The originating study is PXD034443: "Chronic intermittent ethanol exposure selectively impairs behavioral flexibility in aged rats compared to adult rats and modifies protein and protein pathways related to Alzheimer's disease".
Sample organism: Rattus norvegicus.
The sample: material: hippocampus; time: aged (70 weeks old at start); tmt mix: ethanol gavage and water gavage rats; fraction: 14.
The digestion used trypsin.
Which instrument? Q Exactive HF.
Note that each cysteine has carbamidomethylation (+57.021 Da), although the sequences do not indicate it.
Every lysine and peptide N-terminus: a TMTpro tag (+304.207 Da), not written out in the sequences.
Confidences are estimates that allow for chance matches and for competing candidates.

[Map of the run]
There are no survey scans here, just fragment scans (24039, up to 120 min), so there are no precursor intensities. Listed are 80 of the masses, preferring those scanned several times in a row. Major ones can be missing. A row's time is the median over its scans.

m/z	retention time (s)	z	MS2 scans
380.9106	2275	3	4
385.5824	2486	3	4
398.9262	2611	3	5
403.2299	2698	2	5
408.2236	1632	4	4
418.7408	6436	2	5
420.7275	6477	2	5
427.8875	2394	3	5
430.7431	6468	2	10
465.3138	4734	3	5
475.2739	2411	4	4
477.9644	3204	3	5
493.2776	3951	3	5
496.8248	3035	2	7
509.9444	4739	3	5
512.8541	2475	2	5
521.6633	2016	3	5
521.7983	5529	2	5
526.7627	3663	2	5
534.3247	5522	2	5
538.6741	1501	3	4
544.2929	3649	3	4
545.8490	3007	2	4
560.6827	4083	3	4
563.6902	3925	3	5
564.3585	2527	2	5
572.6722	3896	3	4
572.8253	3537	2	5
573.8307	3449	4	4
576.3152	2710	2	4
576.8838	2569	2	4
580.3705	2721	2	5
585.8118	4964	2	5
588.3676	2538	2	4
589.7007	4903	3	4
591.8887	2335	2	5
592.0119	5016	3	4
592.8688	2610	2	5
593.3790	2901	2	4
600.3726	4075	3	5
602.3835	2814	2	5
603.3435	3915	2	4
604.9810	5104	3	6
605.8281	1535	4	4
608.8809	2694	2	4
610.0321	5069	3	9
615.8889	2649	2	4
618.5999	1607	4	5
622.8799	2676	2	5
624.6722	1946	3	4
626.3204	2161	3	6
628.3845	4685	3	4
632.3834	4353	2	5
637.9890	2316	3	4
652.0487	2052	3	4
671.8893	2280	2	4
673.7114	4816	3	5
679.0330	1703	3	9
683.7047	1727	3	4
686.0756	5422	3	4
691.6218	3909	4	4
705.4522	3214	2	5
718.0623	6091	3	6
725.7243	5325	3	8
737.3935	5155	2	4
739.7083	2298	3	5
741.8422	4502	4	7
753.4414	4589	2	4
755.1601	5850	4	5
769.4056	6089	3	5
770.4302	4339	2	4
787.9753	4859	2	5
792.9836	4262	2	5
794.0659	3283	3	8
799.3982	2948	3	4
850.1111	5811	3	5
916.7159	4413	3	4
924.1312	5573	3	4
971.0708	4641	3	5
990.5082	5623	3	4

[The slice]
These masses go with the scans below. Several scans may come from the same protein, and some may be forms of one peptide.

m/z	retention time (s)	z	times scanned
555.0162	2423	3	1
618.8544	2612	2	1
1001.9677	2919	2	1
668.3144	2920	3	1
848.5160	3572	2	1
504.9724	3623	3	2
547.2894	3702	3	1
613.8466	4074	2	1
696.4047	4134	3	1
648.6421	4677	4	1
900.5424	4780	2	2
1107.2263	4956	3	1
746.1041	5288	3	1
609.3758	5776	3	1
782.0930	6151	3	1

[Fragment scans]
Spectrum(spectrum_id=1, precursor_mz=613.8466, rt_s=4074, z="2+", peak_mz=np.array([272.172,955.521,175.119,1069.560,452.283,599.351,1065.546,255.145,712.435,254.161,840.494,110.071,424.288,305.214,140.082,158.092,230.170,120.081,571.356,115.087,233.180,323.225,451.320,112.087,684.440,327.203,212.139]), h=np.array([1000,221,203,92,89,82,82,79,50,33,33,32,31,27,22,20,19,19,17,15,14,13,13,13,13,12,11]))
Best match: FFLQDPR [confident, 99%]
Protein: Extended synaptotagmin-1 (Esyt1, Q9Z1X1)
Annotation:
175.119  y1
272.172  y2
452.283  b1
599.351  b2
712.435  b3
840.494  b4
955.521  b5
158.092  y1-NH3
254.161  y2-H2O
255.145  y2-NH3
424.288  a1
571.356  a2
684.440  a3
112.087  R-NH3 immonium
120.081  F immonium
305.214  tag ion

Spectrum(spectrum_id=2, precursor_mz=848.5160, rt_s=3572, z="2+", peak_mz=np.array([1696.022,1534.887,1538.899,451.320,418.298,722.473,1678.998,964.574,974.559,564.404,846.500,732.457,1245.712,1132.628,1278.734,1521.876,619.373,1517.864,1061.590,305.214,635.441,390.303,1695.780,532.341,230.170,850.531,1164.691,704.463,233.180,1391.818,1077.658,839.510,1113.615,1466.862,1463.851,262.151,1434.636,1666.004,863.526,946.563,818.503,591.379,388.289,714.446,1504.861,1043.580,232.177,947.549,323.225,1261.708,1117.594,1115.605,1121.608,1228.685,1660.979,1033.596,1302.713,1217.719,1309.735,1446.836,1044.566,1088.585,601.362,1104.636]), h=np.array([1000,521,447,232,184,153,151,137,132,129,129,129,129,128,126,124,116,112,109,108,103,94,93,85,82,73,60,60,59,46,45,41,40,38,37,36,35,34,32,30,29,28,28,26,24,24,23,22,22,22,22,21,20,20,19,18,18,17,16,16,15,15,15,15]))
Best match: INSLNQSALK [confident, 99%]
Protein: KIF-binding protein (Kifbp, Q4G074)
Annotation:
451.320  y1
564.404  y2
635.441  y3
722.473  y4
850.531  y5
964.574  y6
1077.658  y7
1164.691  y8
1278.734  y9
418.298  b1
532.341  b2
619.373  b3
732.457  b4
846.500  b5
974.559  b6
1061.590  b7
1132.628  b8
1245.712  b9
704.463  y4-H2O
946.563  y6-H2O
947.549  y6-NH3
1261.708  y9-NH3
601.362  b3-H2O
714.446  b4-H2O
1043.580  b7-H2O
1044.566  b7-NH3
1115.605  b8-NH3
1228.685  b9-NH3
390.303  a1
591.379  a3
818.503  a5
1033.596  a7
1104.636  a8
1217.719  a9
839.510  p-H2O++
1696.022  p
305.214  tag ion

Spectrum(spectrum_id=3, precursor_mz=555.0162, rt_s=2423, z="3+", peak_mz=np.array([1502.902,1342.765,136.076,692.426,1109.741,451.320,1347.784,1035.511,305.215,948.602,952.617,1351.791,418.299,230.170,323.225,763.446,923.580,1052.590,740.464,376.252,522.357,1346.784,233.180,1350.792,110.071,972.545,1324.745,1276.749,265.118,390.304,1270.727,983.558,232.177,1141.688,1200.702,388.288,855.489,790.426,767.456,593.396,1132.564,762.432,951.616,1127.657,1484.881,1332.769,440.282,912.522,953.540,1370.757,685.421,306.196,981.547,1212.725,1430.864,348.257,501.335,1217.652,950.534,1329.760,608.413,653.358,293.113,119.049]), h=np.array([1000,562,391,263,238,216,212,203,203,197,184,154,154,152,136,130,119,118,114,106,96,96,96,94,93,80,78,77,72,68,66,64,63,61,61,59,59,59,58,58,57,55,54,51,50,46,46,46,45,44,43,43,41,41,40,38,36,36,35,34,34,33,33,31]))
Best match: AKDFAAK [probable, 90%]
Protein: Sacsin (Sacs, D4A1D3)
Annotation:
451.320  y1
522.357  y2
593.396  y3
740.464  y4
855.489  y5
376.252  b1
923.580  b3
1141.688  b5
1212.725  b6
348.257  a1
305.215  tag ion

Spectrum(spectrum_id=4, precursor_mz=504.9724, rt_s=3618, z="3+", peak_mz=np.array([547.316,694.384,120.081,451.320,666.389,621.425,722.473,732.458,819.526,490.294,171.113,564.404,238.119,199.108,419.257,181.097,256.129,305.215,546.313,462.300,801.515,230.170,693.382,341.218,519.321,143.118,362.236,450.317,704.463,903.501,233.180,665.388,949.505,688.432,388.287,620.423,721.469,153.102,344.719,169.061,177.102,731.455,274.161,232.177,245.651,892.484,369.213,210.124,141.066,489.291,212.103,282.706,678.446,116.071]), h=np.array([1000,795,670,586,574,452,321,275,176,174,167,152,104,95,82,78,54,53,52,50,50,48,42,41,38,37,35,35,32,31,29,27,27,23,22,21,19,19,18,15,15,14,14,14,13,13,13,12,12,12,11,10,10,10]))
Best match: GGAGFPTGLK [confident, 99%]
Protein: NADH dehydrogenase [ubiquinone] flavoprotein 1, mitochondrial (Ndufv1, A0A8I6ALF5)
Annotation:
451.320  y1
564.404  y2
282.706  y2++
621.425  y3
722.473  y4
819.526  y5
362.236  b1
419.257  b2
490.294  b3
547.316  b4
694.384  b5
892.484  b7
949.505  b8
704.463  y4-H2O
801.515  y5-H2O
462.300  a3
519.321  a4
666.389  a5
143.118  internal-GL-CO
171.113  internal-GL
181.097  internal-PT-H2O
199.108  internal-PT
238.119  internal-PTG-H2O
256.129  internal-PTG
369.213  internal-PTGL
120.081  F immonium
305.215  tag ion

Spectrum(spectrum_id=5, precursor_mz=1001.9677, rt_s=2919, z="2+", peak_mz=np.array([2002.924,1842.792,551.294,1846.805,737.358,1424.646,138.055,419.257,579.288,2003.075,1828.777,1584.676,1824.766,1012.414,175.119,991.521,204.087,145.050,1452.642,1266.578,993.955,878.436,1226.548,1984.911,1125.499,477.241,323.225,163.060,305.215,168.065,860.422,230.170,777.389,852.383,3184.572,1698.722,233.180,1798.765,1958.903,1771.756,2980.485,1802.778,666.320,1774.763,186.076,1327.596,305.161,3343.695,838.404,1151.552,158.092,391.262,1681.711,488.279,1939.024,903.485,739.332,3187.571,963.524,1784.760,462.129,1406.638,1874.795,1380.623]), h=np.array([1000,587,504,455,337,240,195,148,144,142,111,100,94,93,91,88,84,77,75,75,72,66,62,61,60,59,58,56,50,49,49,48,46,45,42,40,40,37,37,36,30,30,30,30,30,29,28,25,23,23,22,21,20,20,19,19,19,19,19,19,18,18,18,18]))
Best match: NCPTTICDADTQFR [confident, 99%]
Protein: Sortilin-related receptor (Sorl1, P0DSP1)
Annotation:
175.119  y1
551.294  y4
666.320  y5
737.358  y6
852.383  y7
1012.414  y8
1125.499  y9
1226.548  y10
1327.596  y11
1424.646  y12
1584.676  y13
419.257  b1
579.288  b2
777.389  b4
878.436  b5
991.521  b6
1151.552  b7
1266.578  b8
1452.642  b10
158.092  y1-NH3
305.161  y2-NH3
1406.638  y12-H2O
860.422  b5-H2O
391.262  a1
963.524  a6
2002.924  p
462.129  internal-CDAD
305.215  tag ion

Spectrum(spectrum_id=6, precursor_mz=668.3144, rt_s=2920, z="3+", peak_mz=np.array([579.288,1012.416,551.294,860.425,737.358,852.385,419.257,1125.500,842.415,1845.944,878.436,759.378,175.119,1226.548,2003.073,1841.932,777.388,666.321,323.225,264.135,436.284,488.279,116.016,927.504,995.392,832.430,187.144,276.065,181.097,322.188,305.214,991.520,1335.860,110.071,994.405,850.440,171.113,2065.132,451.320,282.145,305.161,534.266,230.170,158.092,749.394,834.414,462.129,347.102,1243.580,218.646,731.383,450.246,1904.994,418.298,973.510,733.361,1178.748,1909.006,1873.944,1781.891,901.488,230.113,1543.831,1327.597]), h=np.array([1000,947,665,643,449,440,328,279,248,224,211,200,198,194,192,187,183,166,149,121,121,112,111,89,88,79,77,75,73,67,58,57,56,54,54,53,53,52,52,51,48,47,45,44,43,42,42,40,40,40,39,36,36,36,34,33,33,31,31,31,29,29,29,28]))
The same neutral mass as scan 5, at another charge and at about the same time. Shared peaks include scan 5's y4, y5, y6, y7, y8, y9, y10 and y11.
Best match: NCPTTICDADTQFR [confident, 99%]
Protein: Sortilin-related receptor (Sorl1, P0DSP1)
Annotation:
175.119  y1
322.188  y2
450.246  y3
551.294  y4
666.321  y5
737.358  y6
852.385  y7
1012.416  y8
1125.500  y9
1226.548  y10
1327.597  y11
419.257  b1
579.288  b2
777.388  b4
878.436  b5
991.520  b6
158.092  y1-NH3
305.161  y2-NH3
534.266  y4-NH3
994.405  y8-H2O
995.392  y8-NH3
759.378  b4-H2O
860.425  b5-H2O
973.510  b6-H2O
749.394  a4
850.440  a5
230.113  internal-TQ
276.065  internal-CD
347.102  internal-CDA
462.129  internal-CDAD
305.214  tag ion

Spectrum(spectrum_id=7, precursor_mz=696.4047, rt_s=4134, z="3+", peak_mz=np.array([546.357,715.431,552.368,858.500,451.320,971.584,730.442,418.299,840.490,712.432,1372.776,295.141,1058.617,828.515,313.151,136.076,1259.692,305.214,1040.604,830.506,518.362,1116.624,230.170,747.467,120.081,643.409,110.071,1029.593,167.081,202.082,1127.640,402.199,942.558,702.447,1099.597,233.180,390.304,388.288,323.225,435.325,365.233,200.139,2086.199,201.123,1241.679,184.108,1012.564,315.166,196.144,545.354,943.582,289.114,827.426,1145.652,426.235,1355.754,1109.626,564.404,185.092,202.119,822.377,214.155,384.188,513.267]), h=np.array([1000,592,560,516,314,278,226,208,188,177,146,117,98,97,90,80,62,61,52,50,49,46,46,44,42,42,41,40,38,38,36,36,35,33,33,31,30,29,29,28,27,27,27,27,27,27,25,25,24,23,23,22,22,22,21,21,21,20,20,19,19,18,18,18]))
Best match: LQPSQLSSNLYTK [confident, 99%]
Protein: Sacsin (Sacs, D4A1D3)
Annotation:
451.320  y1
552.368  y2
715.431  y3
828.515  y4
942.558  y5
1029.593  y6
1116.624  y7
418.299  b1
546.357  b2
643.409  b3
730.442  b4
858.500  b5
971.584  b6
1058.617  b7
1145.652  b8
1259.692  b9
1372.776  b10
1012.564  y6-NH3
1099.597  y7-NH3
712.432  b4-H2O
840.490  b5-H2O
1040.604  b7-H2O
1127.640  b8-H2O
1241.679  b9-H2O
1355.754  b10-NH3
390.304  a1
518.362  a2
702.447  a4
830.506  a5
167.081  internal-PS-H2O
185.092  internal-PS
201.123  internal-LS
202.082  internal-SN
289.114  internal-SSN
295.141  internal-QPS-H2O
313.151  internal-QPS
315.166  internal-SNL
402.199  internal-LSSN
426.235  internal-PSQL
513.267  internal-PSQLS
136.076  Y immonium
305.214  tag ion

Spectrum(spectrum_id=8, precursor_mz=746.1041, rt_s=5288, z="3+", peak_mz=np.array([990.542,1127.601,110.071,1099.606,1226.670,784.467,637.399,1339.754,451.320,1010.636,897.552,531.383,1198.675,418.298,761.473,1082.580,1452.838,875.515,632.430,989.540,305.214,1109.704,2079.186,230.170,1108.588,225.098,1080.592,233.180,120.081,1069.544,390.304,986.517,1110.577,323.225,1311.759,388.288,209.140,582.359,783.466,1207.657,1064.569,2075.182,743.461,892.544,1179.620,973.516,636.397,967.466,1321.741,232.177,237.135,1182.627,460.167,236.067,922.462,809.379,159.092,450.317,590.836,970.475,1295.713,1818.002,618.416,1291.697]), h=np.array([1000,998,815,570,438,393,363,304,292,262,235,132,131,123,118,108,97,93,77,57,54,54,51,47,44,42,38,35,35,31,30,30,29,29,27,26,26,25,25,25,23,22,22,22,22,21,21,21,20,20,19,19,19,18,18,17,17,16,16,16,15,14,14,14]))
Best match: IITENDHVLLFWK [confident, 99%]
Protein: Sortilin-related receptor (Sorl1, P0DSP1)
Annotation:
451.320  y1
637.399  y2
784.467  y3
897.552  y4
1010.636  y5
1109.704  y6
418.298  b1
531.383  b2
632.430  b3
761.473  b4
875.515  b5
990.542  b6
1127.601  b7
1226.670  b8
1339.754  b9
1452.838  b10
743.461  b4-H2O
973.516  b6-NH3
1110.577  b7-NH3
1321.741  b9-H2O
390.304  a1
1099.606  a7
1198.675  a8
1311.759  a9
209.140  internal-HV-CO
237.135  internal-HV
460.167  internal-TEND
110.071  H immonium
120.081  F immonium
159.092  W immonium
305.214  tag ion

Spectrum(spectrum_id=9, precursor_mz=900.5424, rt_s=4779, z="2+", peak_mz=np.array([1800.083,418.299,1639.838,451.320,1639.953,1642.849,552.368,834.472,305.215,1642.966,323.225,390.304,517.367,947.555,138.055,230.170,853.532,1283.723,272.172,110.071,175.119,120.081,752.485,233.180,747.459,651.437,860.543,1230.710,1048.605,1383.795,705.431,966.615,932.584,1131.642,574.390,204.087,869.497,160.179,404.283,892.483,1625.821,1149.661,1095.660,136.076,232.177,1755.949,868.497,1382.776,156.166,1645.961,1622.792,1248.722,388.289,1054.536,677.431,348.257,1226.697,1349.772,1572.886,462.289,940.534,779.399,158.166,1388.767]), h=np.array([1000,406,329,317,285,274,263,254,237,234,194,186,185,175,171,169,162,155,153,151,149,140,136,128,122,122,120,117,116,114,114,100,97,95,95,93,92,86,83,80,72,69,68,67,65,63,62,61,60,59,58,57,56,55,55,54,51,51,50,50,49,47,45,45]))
Best match: IVGMELTTVTK [confident, 99%]
Protein: Sterile alpha motif domain containing 9 (Samd9, A0A0G2JVW6)
Annotation:
451.320  y1
552.368  y2
651.437  y3
752.485  y4
853.532  y5
966.615  y6
1095.660  y7
1226.697  y8
1283.723  y9
418.299  b1
517.367  b2
574.390  b3
705.431  b4
834.472  b5
947.555  b6
1048.605  b7
1149.661  b8
1248.722  b9
1349.772  b10
1131.642  b8-H2O
1230.710  b9-H2O
390.304  a1
677.431  a4
1800.083  p
305.215  tag ion

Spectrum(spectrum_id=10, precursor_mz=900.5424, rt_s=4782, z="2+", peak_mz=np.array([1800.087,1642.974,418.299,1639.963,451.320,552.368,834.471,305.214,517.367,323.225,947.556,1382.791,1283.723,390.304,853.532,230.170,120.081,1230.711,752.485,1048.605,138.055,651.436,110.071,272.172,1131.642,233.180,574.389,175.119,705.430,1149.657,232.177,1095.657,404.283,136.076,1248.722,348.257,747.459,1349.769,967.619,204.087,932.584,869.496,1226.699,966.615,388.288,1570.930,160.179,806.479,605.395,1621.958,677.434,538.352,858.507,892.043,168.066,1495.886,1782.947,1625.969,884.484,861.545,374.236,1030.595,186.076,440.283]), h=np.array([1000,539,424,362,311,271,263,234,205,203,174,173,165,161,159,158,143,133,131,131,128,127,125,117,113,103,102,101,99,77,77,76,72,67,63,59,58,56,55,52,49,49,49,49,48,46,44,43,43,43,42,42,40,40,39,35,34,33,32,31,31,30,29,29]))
The same precursor as scan 9 and at about the same time. Recurring here: that scan's y2, y3, y4, y5, y6, y7, y8 and y9.
Best match: IVGMELTTVTK [confident, 99%]
Protein: Sterile alpha motif domain containing 9 (Samd9, A0A0G2JVW6)
Annotation:
451.320  y1
552.368  y2
651.436  y3
752.485  y4
853.532  y5
966.615  y6
1095.657  y7
1226.699  y8
1283.723  y9
1382.791  y10
418.299  b1
517.367  b2
574.389  b3
705.430  b4
834.471  b5
947.556  b6
1048.605  b7
1149.657  b8
1248.722  b9
1349.769  b10
1030.595  b7-H2O
1131.642  b8-H2O
1230.711  b9-H2O
390.304  a1
677.434  a4
806.479  a5
1800.087  p
305.214  tag ion
967.619  y6 13C

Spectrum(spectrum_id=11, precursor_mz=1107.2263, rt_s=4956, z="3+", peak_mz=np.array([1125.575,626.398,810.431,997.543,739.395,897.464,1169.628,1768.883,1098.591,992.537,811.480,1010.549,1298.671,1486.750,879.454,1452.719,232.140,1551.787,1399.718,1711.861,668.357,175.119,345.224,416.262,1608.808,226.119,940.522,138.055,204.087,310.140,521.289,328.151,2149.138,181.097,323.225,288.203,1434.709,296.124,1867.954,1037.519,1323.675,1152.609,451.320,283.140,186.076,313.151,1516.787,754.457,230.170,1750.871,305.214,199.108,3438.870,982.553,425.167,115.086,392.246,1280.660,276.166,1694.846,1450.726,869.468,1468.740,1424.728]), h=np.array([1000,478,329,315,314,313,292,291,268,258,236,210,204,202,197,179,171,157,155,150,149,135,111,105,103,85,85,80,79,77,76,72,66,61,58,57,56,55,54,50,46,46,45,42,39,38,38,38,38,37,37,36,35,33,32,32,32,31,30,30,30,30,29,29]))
Best match: SEFAASIDPTEVGPQSTEATGEGQPLALGR [confident, 99%]
Protein: Calmodulin-regulated spectrin-associated protein 1 (Camsap1, D3Z8E6)
Annotation:
175.119  y1
232.140  y2
345.224  y3
416.262  y4
626.398  y6
754.457  y7
811.480  y8
940.522  y9
997.543  y10
1098.591  y11
1169.628  y12
1298.671  y13
1399.718  y14
1486.750  y15
1711.861  y17
1768.883  y18
1867.954  y19
392.246  b1
521.289  b2
668.357  b3
739.395  b4
810.431  b5
897.464  b6
1010.549  b7
1125.575  b8
1323.675  b10
1452.719  b11
1551.787  b12
1608.808  b13
1152.609  y12-NH3
1280.660  y13-H2O
1468.740  y15-H2O
1694.846  y17-NH3
1750.871  y18-H2O
879.454  b6-H2O
992.537  b7-H2O
1434.709  b11-H2O
869.468  a6
982.553  a7
1424.728  a11
181.097  internal-PT-H2O
199.108  internal-PT
226.119  internal-PQ
283.140  internal-GPQ
310.140  internal-PTE-H2O
313.151  internal-PQS
328.151  internal-PTE
305.214  tag ion

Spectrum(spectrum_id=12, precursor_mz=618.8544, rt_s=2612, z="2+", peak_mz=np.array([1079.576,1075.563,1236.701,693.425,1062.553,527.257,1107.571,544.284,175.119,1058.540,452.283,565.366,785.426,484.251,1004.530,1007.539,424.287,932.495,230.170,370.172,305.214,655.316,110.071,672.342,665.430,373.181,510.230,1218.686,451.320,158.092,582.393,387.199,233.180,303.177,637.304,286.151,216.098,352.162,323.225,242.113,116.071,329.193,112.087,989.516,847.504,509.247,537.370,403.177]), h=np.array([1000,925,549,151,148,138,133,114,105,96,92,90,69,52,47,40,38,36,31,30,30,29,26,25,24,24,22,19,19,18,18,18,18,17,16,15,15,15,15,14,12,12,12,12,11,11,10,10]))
Best match: FLQPGSQR [confident, 99%]
Protein: Glutathione S-transferase alpha-3 (Gsta3, P04904) (or a close relative)
Annotation:
175.119  y1
303.177  y2
544.284  y5
672.342  y6
785.426  y7
452.283  b1
565.366  b2
693.425  b3
847.504  b5
158.092  y1-NH3
286.151  y2-NH3
373.181  y3-NH3
527.257  y5-NH3
655.316  y6-NH3
424.287  a1
537.370  a2
665.430  a3
1236.701  p
242.113  internal-PGS
370.172  internal-QPGS
112.087  R-NH3 immonium
305.214  tag ion

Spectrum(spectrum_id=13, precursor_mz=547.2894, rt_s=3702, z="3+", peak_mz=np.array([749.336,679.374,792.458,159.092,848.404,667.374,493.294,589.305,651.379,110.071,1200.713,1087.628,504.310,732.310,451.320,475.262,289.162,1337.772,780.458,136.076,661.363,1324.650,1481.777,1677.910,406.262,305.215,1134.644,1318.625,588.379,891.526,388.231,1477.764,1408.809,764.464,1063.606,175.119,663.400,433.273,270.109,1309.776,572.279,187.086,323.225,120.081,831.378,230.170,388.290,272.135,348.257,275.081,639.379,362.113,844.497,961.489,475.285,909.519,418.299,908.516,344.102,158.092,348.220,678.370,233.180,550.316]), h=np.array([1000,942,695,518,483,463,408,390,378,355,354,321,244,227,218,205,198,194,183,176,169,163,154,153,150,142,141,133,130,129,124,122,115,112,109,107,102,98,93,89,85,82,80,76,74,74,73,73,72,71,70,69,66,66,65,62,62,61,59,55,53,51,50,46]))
Best match: TSWLVCNSVGGR [confident, 99%]
Protein: Sacsin (Sacs, D4A1D3)
Annotation:
175.119  y1
289.162  y3
388.231  y4
475.262  y5
589.305  y6
749.336  y7
848.404  y8
961.489  y9
406.262  b1
493.294  b2
679.374  b3
792.458  b4
891.526  b5
158.092  y1-NH3
272.135  y3-NH3
572.279  y6-NH3
732.310  y7-NH3
831.378  y8-NH3
475.285  b2-H2O
661.363  b3-H2O
651.379  a3
764.464  a4
275.081  internal-CN
344.102  internal-CNS-H2O
362.113  internal-CNS
159.092  W immonium
305.215  tag ion

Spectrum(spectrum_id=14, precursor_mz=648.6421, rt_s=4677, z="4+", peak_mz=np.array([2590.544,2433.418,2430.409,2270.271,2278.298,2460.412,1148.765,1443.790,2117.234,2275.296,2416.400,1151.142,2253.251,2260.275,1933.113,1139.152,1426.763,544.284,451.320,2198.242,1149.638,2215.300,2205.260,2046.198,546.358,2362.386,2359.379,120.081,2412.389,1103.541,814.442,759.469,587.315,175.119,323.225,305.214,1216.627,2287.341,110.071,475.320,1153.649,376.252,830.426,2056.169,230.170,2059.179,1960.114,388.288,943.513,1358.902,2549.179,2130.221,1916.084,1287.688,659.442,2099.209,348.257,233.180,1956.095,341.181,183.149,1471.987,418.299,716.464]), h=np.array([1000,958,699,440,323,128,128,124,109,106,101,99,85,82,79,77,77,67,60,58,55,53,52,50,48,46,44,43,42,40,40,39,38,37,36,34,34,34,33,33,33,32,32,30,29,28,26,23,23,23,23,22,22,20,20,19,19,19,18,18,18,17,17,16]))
Best match: AVALGKPILCLFRPQSGR [confident, 99%]
Protein: 5-hydroxymethyl-dUMP N-hydrolase (Dnph1, O35820)
Annotation:
175.119  y1
544.284  y5
1443.790  y12
1933.113  y14
2046.198  y15
2117.234  y16
376.252  b1
475.320  b2
546.358  b3
659.442  b4
716.464  b5
1148.765  b6
1358.902  b8
1471.987  b9
830.426  y7-NH3
943.513  y8-NH3
1103.541  y9-NH3
1216.627  y10-NH3
1426.763  y12-NH3
1916.084  y14-NH3
2099.209  y16-H2O
348.257  a1
120.081  F immonium
305.214  tag ion

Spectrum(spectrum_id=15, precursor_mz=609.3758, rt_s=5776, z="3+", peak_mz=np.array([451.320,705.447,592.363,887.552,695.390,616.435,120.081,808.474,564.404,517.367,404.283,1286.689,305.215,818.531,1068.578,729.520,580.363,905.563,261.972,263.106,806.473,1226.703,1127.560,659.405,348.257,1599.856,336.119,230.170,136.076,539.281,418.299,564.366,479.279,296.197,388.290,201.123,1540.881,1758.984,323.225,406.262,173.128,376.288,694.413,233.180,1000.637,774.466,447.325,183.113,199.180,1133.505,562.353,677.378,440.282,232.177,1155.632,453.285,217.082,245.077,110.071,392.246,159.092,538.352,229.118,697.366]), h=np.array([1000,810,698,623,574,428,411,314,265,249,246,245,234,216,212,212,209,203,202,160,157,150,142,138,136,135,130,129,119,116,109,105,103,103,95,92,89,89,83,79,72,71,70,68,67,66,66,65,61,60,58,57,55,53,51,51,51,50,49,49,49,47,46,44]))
Best match: SSILLSLIDEK [confident, 99%]
Protein: Sacsin (Sacs, D4A1D3)
Annotation:
451.320  y1
580.363  y2
695.390  y3
808.474  y4
392.246  b1
479.279  b2
592.363  b3
705.447  b4
818.531  b5
905.563  b6
562.353  y2-H2O
677.378  y3-H2O
887.552  b6-H2O
1000.637  b7-H2O
564.366  a3
173.128  internal-SI-CO
183.113  internal-SI-H2O
201.123  internal-SI
217.082  internal-DE-CO
229.118  internal-ID
245.077  internal-DE
305.215  tag ion

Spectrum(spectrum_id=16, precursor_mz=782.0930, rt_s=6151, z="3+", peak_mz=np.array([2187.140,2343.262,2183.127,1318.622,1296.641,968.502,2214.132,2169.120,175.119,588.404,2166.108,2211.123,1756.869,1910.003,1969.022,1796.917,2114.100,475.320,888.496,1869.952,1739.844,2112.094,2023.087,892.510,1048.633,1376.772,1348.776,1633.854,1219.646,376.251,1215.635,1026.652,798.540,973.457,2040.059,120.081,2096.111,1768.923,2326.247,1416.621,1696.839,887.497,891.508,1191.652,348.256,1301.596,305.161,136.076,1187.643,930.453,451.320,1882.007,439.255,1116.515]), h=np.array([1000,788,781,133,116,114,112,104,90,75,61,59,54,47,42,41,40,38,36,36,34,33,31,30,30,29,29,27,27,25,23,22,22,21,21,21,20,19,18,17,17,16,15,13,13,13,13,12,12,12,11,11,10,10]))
Best match: AVLPLLDAQEPCYLLFR with a sodium ion in place of a proton (+21.982 Da) (unlocalised) [probable, 90%]
Protein: Twinfilin actin-binding protein 2 (Twf2, A0A8I6A2H9)
Annotation:
175.119  y1
968.502  y7
1296.641  y10
1756.869  y14
1869.952  y15
1969.022  y16
376.251  b1
475.320  b2
588.404  b3
798.540  b5
1048.633  b7
1376.772  b10
1633.854  b12
1796.917  b13
1910.003  b14
2023.087  b15
305.161  y2-NH3
1416.621  y11-NH3
1739.844  y14-NH3
348.256  a1
1348.776  a10
1768.923  a13
1882.007  a14
120.081  F immonium
136.076  Y immonium

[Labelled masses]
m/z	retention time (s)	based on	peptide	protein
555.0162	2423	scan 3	AKDFAAK	Sacs
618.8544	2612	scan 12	FLQPGSQR	Gsta3 (or a close relative)
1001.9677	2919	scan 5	NCPTTICDADTQFR	Sorl1
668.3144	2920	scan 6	NCPTTICDADTQFR	Sorl1
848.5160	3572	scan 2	INSLNQSALK	Kifbp
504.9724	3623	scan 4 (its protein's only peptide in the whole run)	GGAGFPTGLK	Ndufv1 (rests on one peptide)
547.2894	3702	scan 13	TSWLVCNSVGGR	Sacs
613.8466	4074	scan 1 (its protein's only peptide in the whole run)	FFLQDPR	Esyt1 (rests on one peptide)
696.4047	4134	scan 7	LQPSQLSSNLYTK	Sacs
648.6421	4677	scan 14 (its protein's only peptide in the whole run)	AVALGKPILCLFRPQSGR	Dnph1 (rests on one peptide)
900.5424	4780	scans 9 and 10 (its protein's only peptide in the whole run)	IVGMELTTVTK	Samd9 (rests on one peptide)
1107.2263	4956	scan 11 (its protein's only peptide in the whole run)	SEFAASIDPTEVGPQSTEATGEGQPLALGR	Camsap1 (rests on one peptide)
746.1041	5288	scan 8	IITENDHVLLFWK	Sorl1
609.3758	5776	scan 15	SSILLSLIDEK	Sacs
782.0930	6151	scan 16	AVLPLLDAQEPCYLLFR + a sodium ion in place of a proton (+21.982 Da) (site open)	Twf2

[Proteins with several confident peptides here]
- Scans 3, 7, 13 and 15: 4 peptides of Sacsin (Sacs, D4A1D3). These scans cover residues 276-288, 389-400, 2195-2205 and 2213-2219 of its 4590 residues.
- Scans 5, 6 and 8: 2 peptides of Sortilin-related receptor (Sorl1, P0DSP1). These scans cover residues 1111-1124 and 2033-2045 of its 2215 residues.